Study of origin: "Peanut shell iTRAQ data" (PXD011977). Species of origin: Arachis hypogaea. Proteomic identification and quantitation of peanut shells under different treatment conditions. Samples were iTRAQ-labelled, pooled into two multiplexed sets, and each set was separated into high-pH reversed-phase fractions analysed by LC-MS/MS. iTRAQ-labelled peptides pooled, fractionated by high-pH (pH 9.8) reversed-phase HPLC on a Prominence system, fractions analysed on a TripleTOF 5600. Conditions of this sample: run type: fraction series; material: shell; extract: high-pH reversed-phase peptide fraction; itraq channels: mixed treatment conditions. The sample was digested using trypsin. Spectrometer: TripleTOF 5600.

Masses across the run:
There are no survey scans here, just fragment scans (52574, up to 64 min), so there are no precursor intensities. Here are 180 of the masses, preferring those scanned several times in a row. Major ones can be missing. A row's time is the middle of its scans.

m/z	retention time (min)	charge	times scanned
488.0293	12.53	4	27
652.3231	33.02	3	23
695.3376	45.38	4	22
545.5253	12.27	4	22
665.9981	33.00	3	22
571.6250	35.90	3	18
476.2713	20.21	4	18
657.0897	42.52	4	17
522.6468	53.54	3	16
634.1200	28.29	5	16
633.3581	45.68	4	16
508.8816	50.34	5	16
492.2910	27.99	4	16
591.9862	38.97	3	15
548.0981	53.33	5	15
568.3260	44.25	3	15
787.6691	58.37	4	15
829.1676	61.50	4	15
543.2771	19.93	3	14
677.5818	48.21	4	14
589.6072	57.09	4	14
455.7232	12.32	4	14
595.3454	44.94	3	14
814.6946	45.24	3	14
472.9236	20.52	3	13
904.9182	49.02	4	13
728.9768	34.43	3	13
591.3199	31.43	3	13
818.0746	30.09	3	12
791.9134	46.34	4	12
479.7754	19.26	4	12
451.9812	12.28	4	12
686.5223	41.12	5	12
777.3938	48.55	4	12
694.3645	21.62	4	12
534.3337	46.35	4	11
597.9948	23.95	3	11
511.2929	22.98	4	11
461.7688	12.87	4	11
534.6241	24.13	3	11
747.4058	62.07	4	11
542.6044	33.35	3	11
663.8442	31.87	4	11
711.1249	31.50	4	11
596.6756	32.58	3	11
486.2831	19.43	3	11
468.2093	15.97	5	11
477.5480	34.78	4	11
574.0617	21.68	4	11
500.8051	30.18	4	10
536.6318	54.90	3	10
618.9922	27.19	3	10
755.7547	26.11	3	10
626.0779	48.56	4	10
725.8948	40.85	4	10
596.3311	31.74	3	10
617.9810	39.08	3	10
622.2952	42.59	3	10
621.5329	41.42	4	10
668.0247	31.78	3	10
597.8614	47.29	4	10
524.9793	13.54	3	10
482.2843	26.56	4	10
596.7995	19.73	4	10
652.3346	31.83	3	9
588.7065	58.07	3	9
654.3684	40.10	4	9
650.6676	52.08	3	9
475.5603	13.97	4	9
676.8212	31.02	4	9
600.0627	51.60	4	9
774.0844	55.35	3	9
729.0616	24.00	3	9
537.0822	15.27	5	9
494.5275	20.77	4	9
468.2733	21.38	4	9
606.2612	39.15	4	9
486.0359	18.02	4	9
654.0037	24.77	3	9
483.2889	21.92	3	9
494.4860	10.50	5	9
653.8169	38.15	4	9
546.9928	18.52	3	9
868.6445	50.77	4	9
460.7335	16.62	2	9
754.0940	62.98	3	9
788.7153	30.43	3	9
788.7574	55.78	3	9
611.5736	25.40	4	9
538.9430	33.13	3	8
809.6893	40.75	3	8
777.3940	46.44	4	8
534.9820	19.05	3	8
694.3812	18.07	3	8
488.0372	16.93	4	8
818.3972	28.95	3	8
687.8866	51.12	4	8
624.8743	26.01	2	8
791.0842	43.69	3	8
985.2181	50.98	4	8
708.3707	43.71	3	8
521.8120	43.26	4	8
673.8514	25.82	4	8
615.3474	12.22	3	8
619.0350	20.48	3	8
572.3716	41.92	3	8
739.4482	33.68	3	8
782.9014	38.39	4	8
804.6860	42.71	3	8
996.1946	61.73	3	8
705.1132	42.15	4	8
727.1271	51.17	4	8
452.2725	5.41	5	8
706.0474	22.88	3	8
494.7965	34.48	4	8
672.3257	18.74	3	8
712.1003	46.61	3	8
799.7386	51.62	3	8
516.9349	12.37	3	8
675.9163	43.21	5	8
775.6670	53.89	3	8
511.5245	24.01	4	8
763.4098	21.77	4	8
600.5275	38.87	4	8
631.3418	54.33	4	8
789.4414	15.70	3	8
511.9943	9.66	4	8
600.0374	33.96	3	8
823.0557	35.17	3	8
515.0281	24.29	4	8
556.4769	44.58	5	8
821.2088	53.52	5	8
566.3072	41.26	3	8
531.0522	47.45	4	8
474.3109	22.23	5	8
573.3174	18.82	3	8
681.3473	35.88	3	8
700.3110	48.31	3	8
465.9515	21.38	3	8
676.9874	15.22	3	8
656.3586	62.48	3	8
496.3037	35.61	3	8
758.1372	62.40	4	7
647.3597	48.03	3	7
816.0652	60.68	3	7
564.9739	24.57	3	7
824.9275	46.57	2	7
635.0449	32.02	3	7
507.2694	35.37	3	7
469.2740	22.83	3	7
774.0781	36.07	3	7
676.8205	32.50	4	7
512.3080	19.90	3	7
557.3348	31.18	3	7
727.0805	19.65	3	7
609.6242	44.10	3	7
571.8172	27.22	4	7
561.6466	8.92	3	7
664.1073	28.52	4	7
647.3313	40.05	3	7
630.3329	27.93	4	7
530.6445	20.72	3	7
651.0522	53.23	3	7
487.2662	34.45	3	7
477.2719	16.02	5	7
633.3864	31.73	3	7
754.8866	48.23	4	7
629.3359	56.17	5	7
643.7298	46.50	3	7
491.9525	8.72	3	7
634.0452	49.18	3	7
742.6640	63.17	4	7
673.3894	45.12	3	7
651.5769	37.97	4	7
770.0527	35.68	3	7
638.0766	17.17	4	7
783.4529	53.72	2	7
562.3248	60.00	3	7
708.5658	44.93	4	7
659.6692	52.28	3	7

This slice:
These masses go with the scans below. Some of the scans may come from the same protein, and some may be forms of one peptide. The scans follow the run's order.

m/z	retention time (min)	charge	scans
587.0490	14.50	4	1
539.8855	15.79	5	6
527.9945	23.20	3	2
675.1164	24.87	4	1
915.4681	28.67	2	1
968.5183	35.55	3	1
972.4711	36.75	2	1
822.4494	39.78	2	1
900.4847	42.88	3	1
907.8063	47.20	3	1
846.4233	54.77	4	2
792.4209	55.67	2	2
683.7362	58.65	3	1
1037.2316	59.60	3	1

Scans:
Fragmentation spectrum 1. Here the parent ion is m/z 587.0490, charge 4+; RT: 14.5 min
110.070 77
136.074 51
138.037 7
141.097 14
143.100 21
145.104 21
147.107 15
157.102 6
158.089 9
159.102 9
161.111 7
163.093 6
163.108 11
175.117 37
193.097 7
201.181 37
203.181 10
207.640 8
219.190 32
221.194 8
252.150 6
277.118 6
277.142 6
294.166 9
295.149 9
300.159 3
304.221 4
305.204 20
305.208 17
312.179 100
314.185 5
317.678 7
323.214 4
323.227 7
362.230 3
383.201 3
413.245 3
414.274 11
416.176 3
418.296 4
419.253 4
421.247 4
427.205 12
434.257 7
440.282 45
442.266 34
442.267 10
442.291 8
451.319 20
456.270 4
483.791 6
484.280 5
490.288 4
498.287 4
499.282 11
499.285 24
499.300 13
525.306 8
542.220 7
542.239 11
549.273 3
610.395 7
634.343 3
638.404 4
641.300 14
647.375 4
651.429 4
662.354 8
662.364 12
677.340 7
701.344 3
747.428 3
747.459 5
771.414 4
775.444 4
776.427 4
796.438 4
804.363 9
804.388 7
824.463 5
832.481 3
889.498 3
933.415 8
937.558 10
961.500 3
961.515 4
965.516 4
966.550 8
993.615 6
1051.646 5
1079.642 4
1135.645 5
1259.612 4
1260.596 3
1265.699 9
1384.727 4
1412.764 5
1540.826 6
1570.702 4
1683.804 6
Interpreted peaks: [(451.319, "y(1)"), (419.253, "y(4)++"), (966.550, "y(5)"), (418.296, "b(1)"), (662.364, "b(3)"), (775.444, "b(4)"), (889.498, "b(5)")]
Leading candidate: (itraq8)-IEDINMTEEERTEK(itraq8) (prob. 0.80); or something else (prob. 0.20)
Protein: ATP-dependent DNA helicase (Ahy_B05g079380, A0A444Z9P4), if the peptide is right

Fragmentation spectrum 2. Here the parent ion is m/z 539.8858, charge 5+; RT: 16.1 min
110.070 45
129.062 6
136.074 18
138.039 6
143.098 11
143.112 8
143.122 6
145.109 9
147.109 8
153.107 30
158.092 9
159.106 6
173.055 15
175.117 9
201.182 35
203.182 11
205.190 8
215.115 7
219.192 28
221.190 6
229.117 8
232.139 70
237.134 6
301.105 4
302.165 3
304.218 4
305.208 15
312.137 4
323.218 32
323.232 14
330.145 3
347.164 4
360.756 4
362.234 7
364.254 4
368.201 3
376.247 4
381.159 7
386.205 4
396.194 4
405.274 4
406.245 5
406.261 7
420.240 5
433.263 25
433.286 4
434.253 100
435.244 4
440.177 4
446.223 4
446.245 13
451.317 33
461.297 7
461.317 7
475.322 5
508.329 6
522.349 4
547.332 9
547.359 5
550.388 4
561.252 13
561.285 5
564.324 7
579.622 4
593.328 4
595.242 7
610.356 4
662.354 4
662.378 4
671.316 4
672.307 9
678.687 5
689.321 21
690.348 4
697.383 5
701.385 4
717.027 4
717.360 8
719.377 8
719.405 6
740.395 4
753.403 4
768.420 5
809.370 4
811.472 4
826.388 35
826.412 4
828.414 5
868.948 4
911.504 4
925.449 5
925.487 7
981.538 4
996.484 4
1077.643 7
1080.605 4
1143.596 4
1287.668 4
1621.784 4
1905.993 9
Interpreted peaks: none made
Leading candidate: no peptide assigned

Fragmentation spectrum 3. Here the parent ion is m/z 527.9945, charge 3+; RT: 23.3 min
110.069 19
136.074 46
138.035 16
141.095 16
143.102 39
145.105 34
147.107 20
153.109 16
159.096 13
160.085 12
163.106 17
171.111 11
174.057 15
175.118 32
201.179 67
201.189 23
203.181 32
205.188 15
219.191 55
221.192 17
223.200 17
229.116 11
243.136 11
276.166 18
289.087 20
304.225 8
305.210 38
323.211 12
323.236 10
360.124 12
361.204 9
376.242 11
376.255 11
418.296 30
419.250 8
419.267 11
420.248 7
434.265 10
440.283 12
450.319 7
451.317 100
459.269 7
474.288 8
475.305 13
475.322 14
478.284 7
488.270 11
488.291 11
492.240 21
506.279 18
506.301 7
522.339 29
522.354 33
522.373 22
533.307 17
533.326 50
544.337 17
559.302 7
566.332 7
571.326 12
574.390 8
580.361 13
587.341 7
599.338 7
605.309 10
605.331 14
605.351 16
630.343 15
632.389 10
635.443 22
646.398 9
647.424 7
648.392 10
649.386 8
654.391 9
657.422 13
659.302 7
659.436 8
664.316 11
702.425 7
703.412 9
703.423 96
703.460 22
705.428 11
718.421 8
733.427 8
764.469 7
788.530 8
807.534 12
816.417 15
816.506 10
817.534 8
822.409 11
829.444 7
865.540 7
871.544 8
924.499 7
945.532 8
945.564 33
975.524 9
Interpreted peaks: none made
Leading candidate: no reliable match

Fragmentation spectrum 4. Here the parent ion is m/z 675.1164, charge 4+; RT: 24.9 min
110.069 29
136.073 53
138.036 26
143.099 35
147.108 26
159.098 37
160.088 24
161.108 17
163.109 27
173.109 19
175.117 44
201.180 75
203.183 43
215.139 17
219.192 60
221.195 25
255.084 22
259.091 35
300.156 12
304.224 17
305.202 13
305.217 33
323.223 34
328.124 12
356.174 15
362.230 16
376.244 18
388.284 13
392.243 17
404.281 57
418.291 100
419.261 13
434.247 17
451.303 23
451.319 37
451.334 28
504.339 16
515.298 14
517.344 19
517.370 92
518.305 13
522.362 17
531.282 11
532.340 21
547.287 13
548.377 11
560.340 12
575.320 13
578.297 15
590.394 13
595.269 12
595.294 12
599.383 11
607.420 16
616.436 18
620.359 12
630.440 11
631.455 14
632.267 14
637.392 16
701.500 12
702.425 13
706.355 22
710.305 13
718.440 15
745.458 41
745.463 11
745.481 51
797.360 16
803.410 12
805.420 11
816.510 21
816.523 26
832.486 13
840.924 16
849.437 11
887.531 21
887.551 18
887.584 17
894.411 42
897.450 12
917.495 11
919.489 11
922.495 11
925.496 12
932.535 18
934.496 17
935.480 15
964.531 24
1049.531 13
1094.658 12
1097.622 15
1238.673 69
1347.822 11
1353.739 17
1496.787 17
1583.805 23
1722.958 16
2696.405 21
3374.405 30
Interpreted peaks: [(175.117, "y(1)"), (607.420, "y(2)"), (1238.673, "y(7)"), (1583.805, "y(10)"), (849.437, "y(11)++"), (418.291, "b(1)"), (517.370, "b(2)"), (616.436, "b(3)"), (745.481, "b(4)"), (816.510, "b(5)"), (887.551, "b(6)"), (590.394, "y(2)-NH3"), (832.486, "y(4)-H2O"), (840.924, "y(11)-NH3++"), (897.450, "y(12)-NH3++"), (300.156, "internal-VEA"), (632.267, "internal-PQYQD"), (136.073, "Y immonium")]
Leading candidate: (itraq8)-LVVEAALNTEDPQYQDK(itraq8)R (prob. 0.99)
Protein: Rubisco LSMT substrate-binding domain-containing protein (Ahy_A10g047206, A0A445B1W1)

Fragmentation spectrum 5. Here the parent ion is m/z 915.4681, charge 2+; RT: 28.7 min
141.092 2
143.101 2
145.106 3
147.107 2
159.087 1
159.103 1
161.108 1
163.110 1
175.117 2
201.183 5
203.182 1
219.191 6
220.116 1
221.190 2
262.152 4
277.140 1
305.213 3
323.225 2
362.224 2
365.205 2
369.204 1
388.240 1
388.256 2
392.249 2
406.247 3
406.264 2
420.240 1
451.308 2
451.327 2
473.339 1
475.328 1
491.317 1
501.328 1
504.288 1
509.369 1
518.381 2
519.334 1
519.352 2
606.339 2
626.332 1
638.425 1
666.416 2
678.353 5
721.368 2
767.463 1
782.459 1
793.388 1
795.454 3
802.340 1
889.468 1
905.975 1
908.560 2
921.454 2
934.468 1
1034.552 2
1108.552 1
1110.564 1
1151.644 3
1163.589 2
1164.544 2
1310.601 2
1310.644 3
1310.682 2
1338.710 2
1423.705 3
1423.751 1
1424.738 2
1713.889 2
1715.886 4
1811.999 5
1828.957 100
Interpreted peaks: [(175.117, "y(1)"), (262.152, "y(2)"), (504.288, "y(4)"), (678.353, "y(6)"), (793.388, "y(7)"), (1310.601, "y(11)"), (1423.705, "y(12)"), (406.264, "b(1)"), (519.352, "b(2)"), (666.416, "b(3)"), (795.454, "b(4)"), (908.560, "b(5)"), (1151.644, "b(7)"), (501.328, "b(2)-H2O"), (638.425, "a(3)"), (767.463, "a(4)"), (905.975, "p-H2O++"), (1828.957, "p"), (305.213, "intact tag")]
Leading candidate: (itraq8)-TIFEIQDSSLESR isolated at M+1 (prob. 0.80); or something else (prob. 0.20)
Protein: Pre-mRNA-splicing factor SYF1 (Ahy_A09g046414, A0A445BPQ0), if the peptide is right

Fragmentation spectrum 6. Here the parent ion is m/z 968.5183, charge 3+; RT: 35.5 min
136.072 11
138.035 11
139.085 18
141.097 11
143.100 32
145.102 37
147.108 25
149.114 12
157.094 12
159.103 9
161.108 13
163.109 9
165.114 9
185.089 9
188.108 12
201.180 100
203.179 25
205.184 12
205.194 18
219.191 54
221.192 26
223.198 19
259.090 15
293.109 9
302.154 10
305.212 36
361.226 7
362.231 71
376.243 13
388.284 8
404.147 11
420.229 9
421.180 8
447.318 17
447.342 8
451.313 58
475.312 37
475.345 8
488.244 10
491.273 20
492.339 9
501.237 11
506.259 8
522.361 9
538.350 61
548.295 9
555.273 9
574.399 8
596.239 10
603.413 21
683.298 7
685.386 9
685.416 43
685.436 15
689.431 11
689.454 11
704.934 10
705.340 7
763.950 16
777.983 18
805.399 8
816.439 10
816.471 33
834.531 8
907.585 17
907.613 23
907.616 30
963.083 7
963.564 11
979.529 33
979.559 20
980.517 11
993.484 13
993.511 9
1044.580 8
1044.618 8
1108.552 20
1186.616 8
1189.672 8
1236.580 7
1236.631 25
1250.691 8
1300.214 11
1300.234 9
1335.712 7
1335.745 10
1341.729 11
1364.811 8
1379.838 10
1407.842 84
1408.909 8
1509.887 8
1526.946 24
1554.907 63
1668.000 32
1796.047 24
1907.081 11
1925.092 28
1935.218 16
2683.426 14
Interpreted peaks: [(451.313, "y(1)"), (538.350, "y(2)"), (685.416, "y(3)"), (816.471, "y(4)"), (979.529, "y(5)"), (1108.552, "y(6)"), (1236.631, "y(7)"), (362.231, "b(1)"), (475.312, "b(2)"), (907.616, "b(3)"), (1407.842, "b(8)"), (1554.907, "b(9)"), (1668.000, "b(10)"), (1796.047, "b(11)"), (1925.092, "b(12)"), (1044.580, "b(13)++"), (1907.081, "b(12)-H2O"), (447.318, "a(2)"), (1379.838, "a(8)"), (305.212, "intact tag")]
Leading candidate: (itraq8)-GIK(itraq8)PSTTNFLQEYMFSK(itraq8) (prob. 0.99)
Protein: Mitochondrial glycoprotein (Ahy_A04g019605, A0A445DGA7)

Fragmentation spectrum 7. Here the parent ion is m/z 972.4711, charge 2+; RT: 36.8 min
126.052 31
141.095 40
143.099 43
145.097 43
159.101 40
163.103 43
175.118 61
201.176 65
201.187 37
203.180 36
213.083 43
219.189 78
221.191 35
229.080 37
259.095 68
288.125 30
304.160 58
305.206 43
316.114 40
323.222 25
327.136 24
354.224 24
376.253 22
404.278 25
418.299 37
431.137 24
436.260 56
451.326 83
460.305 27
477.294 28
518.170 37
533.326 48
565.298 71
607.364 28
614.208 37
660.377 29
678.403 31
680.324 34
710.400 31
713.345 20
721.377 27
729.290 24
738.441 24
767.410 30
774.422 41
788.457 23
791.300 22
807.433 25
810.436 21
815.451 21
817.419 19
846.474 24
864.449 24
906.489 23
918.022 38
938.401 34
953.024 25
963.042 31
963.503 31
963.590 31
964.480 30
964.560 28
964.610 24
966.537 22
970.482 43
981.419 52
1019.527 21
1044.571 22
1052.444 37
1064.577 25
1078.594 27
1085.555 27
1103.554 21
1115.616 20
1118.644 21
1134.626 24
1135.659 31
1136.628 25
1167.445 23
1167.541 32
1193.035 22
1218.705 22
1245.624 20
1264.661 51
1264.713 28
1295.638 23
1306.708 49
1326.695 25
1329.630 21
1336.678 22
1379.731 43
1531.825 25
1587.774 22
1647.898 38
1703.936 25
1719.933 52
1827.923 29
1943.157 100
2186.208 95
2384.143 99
Interpreted peaks: [(175.118, "y(1)"), (607.364, "y(5)"), (678.403, "y(6)"), (1078.594, "y(10)"), (1264.661, "y(12)"), (436.260, "b(1)"), (565.298, "b(2)"), (680.324, "b(3)"), (981.419, "b(6)"), (660.377, "y(6)-H2O"), (963.503, "p-H2O++")]
Leading candidate: (itraq8)-MEDEGDIATAFTLAR (prob. 0.90)
Protein: ribose-phosphate diphosphokinase (Ahy_B05g078456, A0A444Z755)

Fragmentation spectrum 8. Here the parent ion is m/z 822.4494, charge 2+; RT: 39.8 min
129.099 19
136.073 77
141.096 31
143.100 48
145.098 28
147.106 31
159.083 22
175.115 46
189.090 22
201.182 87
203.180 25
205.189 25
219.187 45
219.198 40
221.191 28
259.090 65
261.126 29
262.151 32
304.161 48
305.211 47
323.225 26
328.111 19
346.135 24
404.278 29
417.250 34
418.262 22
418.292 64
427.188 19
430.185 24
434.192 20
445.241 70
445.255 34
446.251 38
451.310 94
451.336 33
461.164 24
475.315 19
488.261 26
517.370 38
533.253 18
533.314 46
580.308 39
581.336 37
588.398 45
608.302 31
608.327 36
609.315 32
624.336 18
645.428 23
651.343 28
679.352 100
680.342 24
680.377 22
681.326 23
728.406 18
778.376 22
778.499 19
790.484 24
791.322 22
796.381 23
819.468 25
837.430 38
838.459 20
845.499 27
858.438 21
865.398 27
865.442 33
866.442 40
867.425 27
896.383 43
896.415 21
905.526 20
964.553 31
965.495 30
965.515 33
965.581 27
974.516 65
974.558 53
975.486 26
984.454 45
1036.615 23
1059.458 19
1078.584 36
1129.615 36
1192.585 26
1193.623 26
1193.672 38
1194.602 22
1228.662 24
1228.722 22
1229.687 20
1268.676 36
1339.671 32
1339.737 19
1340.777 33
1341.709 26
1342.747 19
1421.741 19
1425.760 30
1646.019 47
Interpreted peaks: [(451.310, "y(1)"), (778.499, "y(4)"), (418.292, "b(1)"), (475.315, "b(2)"), (866.442, "b(6)"), (965.495, "b(7)"), (1078.584, "b(8)"), (1193.623, "b(9)"), (305.211, "intact tag")]
Leading candidate: (itraq8)-IGSSGC(cam)VLDK(itraq8) (prob. 0.55); or something else (prob. 0.45)
Protein: GRF-type domain-containing protein (Ahy_A06g026696, A0A445CLB6), if the peptide is right

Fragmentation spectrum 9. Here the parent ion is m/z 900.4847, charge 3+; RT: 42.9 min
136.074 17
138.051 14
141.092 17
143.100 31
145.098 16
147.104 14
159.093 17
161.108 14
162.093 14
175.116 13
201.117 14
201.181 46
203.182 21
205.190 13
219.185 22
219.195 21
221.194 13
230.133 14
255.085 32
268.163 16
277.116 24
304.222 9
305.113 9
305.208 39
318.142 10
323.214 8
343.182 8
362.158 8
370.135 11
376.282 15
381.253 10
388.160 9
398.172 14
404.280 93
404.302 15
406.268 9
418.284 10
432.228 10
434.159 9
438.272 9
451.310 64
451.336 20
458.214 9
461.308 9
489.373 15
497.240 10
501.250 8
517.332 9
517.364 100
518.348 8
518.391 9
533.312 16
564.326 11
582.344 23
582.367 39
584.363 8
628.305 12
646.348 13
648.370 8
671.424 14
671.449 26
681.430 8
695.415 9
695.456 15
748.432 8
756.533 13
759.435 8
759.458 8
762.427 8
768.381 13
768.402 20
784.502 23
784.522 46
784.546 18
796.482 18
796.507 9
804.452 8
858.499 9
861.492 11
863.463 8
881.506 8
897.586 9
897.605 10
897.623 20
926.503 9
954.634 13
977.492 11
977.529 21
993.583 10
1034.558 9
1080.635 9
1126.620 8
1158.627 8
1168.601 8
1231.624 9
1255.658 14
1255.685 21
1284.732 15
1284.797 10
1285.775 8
Interpreted peaks: [(451.310, "y(1)"), (582.367, "y(2)"), (695.456, "y(3)"), (796.482, "y(4)"), (1231.624, "y(8)"), (404.280, "b(1)"), (517.364, "b(2)"), (671.449, "b(4)"), (784.522, "b(5)"), (897.605, "b(6)"), (954.634, "b(7)"), (1284.732, "b(11)"), (926.503, "y(5)-NH3"), (1034.558, "y(18)-H2O++"), (376.282, "a(1)"), (489.373, "a(2)"), (268.163, "internal-LPG"), (438.272, "internal-PGLLG")]
Leading candidate: (itraq8)-VLPGLLGGSADLASSNM(ox)TLMK(itraq8) (prob. 0.99)
Protein: transketolase (Ahy_A02g006335, A0A445EA33)

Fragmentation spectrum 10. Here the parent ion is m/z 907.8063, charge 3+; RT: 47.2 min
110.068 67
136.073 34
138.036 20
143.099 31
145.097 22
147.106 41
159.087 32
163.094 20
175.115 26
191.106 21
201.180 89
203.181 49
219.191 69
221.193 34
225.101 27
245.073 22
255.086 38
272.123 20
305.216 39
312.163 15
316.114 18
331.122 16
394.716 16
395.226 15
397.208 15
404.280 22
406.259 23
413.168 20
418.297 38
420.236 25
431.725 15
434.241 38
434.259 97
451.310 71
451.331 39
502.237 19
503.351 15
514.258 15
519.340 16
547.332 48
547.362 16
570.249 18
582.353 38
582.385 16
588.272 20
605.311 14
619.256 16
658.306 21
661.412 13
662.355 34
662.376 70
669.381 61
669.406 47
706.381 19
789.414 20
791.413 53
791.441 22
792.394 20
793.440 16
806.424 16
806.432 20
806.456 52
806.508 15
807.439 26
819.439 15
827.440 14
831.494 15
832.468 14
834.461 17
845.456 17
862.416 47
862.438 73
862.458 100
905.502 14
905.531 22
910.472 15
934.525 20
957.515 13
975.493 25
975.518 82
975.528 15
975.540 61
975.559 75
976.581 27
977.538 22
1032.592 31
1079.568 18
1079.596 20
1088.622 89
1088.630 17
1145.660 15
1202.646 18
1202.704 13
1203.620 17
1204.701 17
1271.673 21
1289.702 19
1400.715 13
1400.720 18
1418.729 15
Interpreted peaks: [(451.310, "y(1)"), (582.353, "y(2)"), (669.381, "y(3)"), (806.456, "y(4)"), (905.531, "y(5)"), (434.259, "b(1)"), (547.332, "b(2)"), (662.376, "b(3)"), (791.413, "b(4)"), (862.438, "b(5)"), (975.528, "b(6)"), (1088.622, "b(7)"), (1202.646, "b(8)"), (1289.702, "b(9)"), (1418.729, "b(10)"), (789.414, "y(4)-NH3"), (394.716, "y(4)-H2O++"), (1079.568, "y(17)-NH3++"), (957.515, "b(6)-H2O"), (1271.673, "b(9)-H2O"), (1400.720, "b(10)-H2O"), (406.259, "a(1)"), (519.340, "a(2)"), (316.114, "internal-DEA"), (331.122, "internal-NSE")]
Leading candidate: (itraq8)-EIDEALLNSEVDIAVHSMK(itraq8) (prob. 0.99)
Protein: Porphobilinogen deaminase, chloroplastic (Ahy_B05g078829, A0A444Z848)

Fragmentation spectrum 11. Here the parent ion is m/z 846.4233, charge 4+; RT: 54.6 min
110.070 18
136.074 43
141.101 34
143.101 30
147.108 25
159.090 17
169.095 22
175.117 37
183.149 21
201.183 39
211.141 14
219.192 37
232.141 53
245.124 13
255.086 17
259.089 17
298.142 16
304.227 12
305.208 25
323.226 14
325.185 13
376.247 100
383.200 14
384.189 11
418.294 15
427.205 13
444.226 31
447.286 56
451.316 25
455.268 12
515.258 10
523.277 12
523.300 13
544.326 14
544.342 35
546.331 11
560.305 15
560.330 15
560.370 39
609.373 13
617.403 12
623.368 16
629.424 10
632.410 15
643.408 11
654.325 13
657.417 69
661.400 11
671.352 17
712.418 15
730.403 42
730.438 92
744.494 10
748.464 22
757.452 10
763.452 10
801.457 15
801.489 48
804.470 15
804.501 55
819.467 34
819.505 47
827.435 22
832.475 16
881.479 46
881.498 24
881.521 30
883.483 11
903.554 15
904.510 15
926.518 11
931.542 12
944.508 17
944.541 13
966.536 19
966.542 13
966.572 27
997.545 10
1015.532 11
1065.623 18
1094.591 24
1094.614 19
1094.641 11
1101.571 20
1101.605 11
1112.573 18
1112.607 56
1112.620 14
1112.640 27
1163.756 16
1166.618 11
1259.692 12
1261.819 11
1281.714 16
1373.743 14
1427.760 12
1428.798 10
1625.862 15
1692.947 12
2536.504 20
Interpreted peaks: [(175.117, "y(1)"), (232.141, "y(2)"), (444.226, "y(4)"), (671.352, "y(6)"), (881.479, "y(8)"), (1101.571, "y(10)"), (376.247, "b(1)"), (544.342, "b(3)"), (657.417, "b(4)"), (804.501, "b(5)"), (903.554, "b(6)"), (654.325, "y(6)-NH3"), (629.424, "a(4)"), (325.185, "internal-PIN"), (136.074, "Y immonium")]
Leading candidate: (itraq8)-APAIFVFGDSNSDTGGLASGLGYPINLPN(deam)GR (prob. 0.90)
Protein: GDSL esterase/lipase (Ahy_A06g027294, A0A445CN60)

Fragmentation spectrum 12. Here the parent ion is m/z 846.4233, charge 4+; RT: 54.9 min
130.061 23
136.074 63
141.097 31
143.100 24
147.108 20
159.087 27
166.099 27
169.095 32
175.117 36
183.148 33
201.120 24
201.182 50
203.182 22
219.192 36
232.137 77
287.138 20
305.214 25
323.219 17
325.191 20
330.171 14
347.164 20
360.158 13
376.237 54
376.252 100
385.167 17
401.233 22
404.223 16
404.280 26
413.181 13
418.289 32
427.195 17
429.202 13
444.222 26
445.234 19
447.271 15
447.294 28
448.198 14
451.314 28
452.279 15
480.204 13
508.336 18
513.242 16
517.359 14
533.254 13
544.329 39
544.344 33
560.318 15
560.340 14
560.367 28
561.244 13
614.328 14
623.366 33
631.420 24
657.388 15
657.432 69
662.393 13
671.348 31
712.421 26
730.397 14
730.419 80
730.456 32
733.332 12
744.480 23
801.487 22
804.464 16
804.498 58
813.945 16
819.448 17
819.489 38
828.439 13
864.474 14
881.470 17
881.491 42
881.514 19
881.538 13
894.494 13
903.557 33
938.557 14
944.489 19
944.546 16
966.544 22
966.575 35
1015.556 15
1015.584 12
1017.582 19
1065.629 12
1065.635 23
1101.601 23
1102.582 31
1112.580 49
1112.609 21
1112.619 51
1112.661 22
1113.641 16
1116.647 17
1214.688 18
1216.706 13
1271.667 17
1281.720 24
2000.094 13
Same precursor as scan 11 and at about the same time. Recurring here: that scan's b(4), b(5), b(6), y(1), y(2), y(4), y(6) and y(8).
Interpreted peaks: [(175.117, "y(1)"), (232.137, "y(2)"), (347.164, "y(3)"), (444.222, "y(4)"), (671.348, "y(6)"), (881.491, "y(8)"), (1271.667, "y(12)"), (376.252, "b(1)"), (544.344, "b(3)"), (657.432, "b(4)"), (804.498, "b(5)"), (903.557, "b(6)"), (427.195, "y(4)-NH3"), (864.474, "y(8)-NH3"), (136.074, "Y immonium"), (305.214, "intact tag")]
Leading candidate: (itraq8)-APAIFVFGDSNSDTGGLASGLGYPINLPN(deam)GR (prob. 0.90)
Protein: GDSL esterase/lipase (Ahy_A06g027294, A0A445CN60)

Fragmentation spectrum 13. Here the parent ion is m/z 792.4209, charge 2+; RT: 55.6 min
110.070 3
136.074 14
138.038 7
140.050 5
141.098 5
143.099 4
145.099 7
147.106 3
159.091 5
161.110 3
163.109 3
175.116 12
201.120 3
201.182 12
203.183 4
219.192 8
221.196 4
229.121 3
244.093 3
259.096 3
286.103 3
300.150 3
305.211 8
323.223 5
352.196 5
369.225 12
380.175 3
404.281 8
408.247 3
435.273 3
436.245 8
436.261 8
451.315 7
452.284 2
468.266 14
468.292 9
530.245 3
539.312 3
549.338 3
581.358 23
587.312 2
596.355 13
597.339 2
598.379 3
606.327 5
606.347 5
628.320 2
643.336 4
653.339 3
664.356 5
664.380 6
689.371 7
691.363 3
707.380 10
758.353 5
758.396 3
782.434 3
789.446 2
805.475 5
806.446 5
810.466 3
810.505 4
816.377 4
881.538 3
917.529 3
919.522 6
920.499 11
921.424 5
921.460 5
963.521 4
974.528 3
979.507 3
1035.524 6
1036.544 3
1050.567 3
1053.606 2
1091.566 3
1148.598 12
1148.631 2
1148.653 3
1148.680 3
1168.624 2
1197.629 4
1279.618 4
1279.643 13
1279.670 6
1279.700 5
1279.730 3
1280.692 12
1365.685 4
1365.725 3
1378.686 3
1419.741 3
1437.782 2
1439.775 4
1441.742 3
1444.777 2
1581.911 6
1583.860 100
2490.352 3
Interpreted peaks: [(175.116, "y(1)"), (435.273, "y(3)"), (920.499, "y(7)"), (1035.524, "y(8)"), (1148.598, "y(9)"), (436.245, "b(1)"), (549.338, "b(2)"), (664.356, "b(3)"), (159.091, "W immonium"), (305.211, "intact tag")]
Leading candidate: (itraq8)-MLDEWAVFIR (prob. 0.90)
Protein: tRNA ligase phosphodiesterase domain-containing protein (Ahy_B03g068479, A0A445AA80)

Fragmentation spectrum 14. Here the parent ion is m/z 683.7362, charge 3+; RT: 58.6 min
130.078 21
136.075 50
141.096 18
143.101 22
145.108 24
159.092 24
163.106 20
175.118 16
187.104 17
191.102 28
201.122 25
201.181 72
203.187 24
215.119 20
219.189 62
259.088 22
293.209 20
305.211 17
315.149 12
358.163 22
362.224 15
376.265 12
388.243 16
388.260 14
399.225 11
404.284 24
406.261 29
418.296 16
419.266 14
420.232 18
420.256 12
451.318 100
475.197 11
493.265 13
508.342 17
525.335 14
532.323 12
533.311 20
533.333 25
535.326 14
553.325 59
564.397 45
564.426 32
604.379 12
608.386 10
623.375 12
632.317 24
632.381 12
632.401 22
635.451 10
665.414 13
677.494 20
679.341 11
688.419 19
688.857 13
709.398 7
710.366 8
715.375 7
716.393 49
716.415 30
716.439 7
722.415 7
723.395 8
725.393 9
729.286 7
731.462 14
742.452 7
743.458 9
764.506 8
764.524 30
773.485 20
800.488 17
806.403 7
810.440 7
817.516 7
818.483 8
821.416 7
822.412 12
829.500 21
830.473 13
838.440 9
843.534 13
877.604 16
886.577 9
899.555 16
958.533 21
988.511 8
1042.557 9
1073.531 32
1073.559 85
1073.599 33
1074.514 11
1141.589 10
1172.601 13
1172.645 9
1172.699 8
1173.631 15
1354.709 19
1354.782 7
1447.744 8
Interpreted peaks: [(451.318, "y(1)"), (564.397, "y(2)"), (677.494, "y(3)"), (764.524, "y(4)"), (877.604, "y(5)"), (406.261, "b(1)"), (553.325, "b(2)"), (716.393, "b(3)"), (958.533, "b(5)"), (1073.559, "b(6)"), (1172.601, "b(7)"), (535.326, "b(2)-H2O"), (1354.709, "b(9)-H2O"), (525.335, "a(2)"), (358.163, "internal-LED"), (136.075, "Y immonium"), (305.211, "intact tag")]
Leading candidate: (itraq8)-TFYLEDVLSIIK(itraq8) (prob. 0.99)
Protein: RNA helicase (Ahy_B07g088513, A0A444YEN2)

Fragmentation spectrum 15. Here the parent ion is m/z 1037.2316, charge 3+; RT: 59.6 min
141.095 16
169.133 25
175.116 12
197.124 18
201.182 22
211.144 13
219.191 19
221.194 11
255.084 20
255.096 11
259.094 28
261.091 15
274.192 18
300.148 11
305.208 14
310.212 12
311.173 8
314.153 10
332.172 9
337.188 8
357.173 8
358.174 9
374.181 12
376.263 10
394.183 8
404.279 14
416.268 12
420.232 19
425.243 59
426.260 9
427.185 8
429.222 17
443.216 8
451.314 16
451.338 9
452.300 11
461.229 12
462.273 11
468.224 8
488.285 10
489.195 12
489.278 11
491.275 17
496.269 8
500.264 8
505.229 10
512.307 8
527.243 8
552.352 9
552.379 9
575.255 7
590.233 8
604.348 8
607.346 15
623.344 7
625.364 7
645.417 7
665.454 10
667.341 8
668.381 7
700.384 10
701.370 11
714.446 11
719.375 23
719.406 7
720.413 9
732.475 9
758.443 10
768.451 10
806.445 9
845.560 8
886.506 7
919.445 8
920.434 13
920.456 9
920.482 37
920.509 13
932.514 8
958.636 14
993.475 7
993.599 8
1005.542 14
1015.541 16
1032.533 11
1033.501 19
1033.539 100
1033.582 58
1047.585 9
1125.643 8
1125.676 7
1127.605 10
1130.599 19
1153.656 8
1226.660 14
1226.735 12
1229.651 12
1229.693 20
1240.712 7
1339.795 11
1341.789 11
Interpreted peaks: [(451.314, "y(1)"), (552.352, "y(2)"), (665.454, "y(3)"), (1125.643, "y(7)"), (1339.795, "y(9)"), (420.232, "b(1)"), (491.275, "b(2)"), (604.348, "b(3)"), (719.375, "b(4)"), (920.456, "b(7)"), (1033.539, "b(8)"), (1130.599, "b(9)"), (1229.651, "b(10)"), (462.273, "y(5)-H2O++"), (932.514, "y(14)-NH3++"), (701.370, "b(4)-H2O"), (1015.541, "b(8)-H2O"), (1005.542, "a(8)"), (310.212, "internal-IPV"), (305.208, "intact tag")]
Leading candidate: (itraq8)-DALDSGGIPVIDLSLLTSPFELTK(itraq8) (prob. 0.90)
Protein: Fe2OG dioxygenase domain-containing protein (Ahy_B08g093390, A0A444Y5Z1)

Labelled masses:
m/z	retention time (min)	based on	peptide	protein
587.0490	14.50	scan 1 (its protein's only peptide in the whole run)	(itraq8)-IEDINMTEEERTEK(itraq8) (uncertain)	ATP-dependent DNA helicase (A0A444Z9P4), if the peptide is right (rests on one peptide)
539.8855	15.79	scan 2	unknown	-
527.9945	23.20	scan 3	unknown	-
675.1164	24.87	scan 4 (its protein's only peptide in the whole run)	(itraq8)-LVVEAALNTEDPQYQDK(itraq8)R	Rubisco LSMT substrate-binding domain-containing protein (A0A445B1W1) (rests on one peptide)
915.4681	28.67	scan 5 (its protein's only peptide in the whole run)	(itraq8)-TIFEIQDSSLESR isolated at M+1 (uncertain)	Pre-mRNA-splicing factor SYF1 (A0A445BPQ0), if the peptide is right (rests on one peptide)
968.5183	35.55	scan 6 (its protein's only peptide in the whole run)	(itraq8)-GIK(itraq8)PSTTNFLQEYMFSK(itraq8)	Mitochondrial glycoprotein (A0A445DGA7) (rests on one peptide)
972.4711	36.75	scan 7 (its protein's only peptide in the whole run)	(itraq8)-MEDEGDIATAFTLAR	ribose-phosphate diphosphokinase (A0A444Z755) (rests on one peptide)
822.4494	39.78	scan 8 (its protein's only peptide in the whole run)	(itraq8)-IGSSGC(cam)VLDK(itraq8) (uncertain)	GRF-type domain-containing protein (A0A445CLB6), if the peptide is right (rests on one peptide)
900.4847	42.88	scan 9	(itraq8)-VLPGLLGGSADLASSNM(ox)TLMK(itraq8)	transketolase (A0A445EA33)
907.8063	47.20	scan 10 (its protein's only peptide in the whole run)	(itraq8)-EIDEALLNSEVDIAVHSMK(itraq8)	Porphobilinogen deaminase, chloroplastic (A0A444Z848) (rests on one peptide)
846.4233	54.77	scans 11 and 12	(itraq8)-APAIFVFGDSNSDTGGLASGLGYPINLPN(deam)GR	GDSL esterase/lipase (A0A445CN60)
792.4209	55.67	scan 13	(itraq8)-MLDEWAVFIR	tRNA ligase phosphodiesterase domain-containing protein (A0A445AA80)
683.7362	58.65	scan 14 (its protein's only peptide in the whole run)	(itraq8)-TFYLEDVLSIIK(itraq8)	RNA helicase (A0A444YEN2) (rests on one peptide)
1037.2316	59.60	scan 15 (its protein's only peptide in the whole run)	(itraq8)-DALDSGGIPVIDLSLLTSPFELTK(itraq8)	Fe2OG dioxygenase domain-containing protein (A0A444Y5Z1) (rests on one peptide)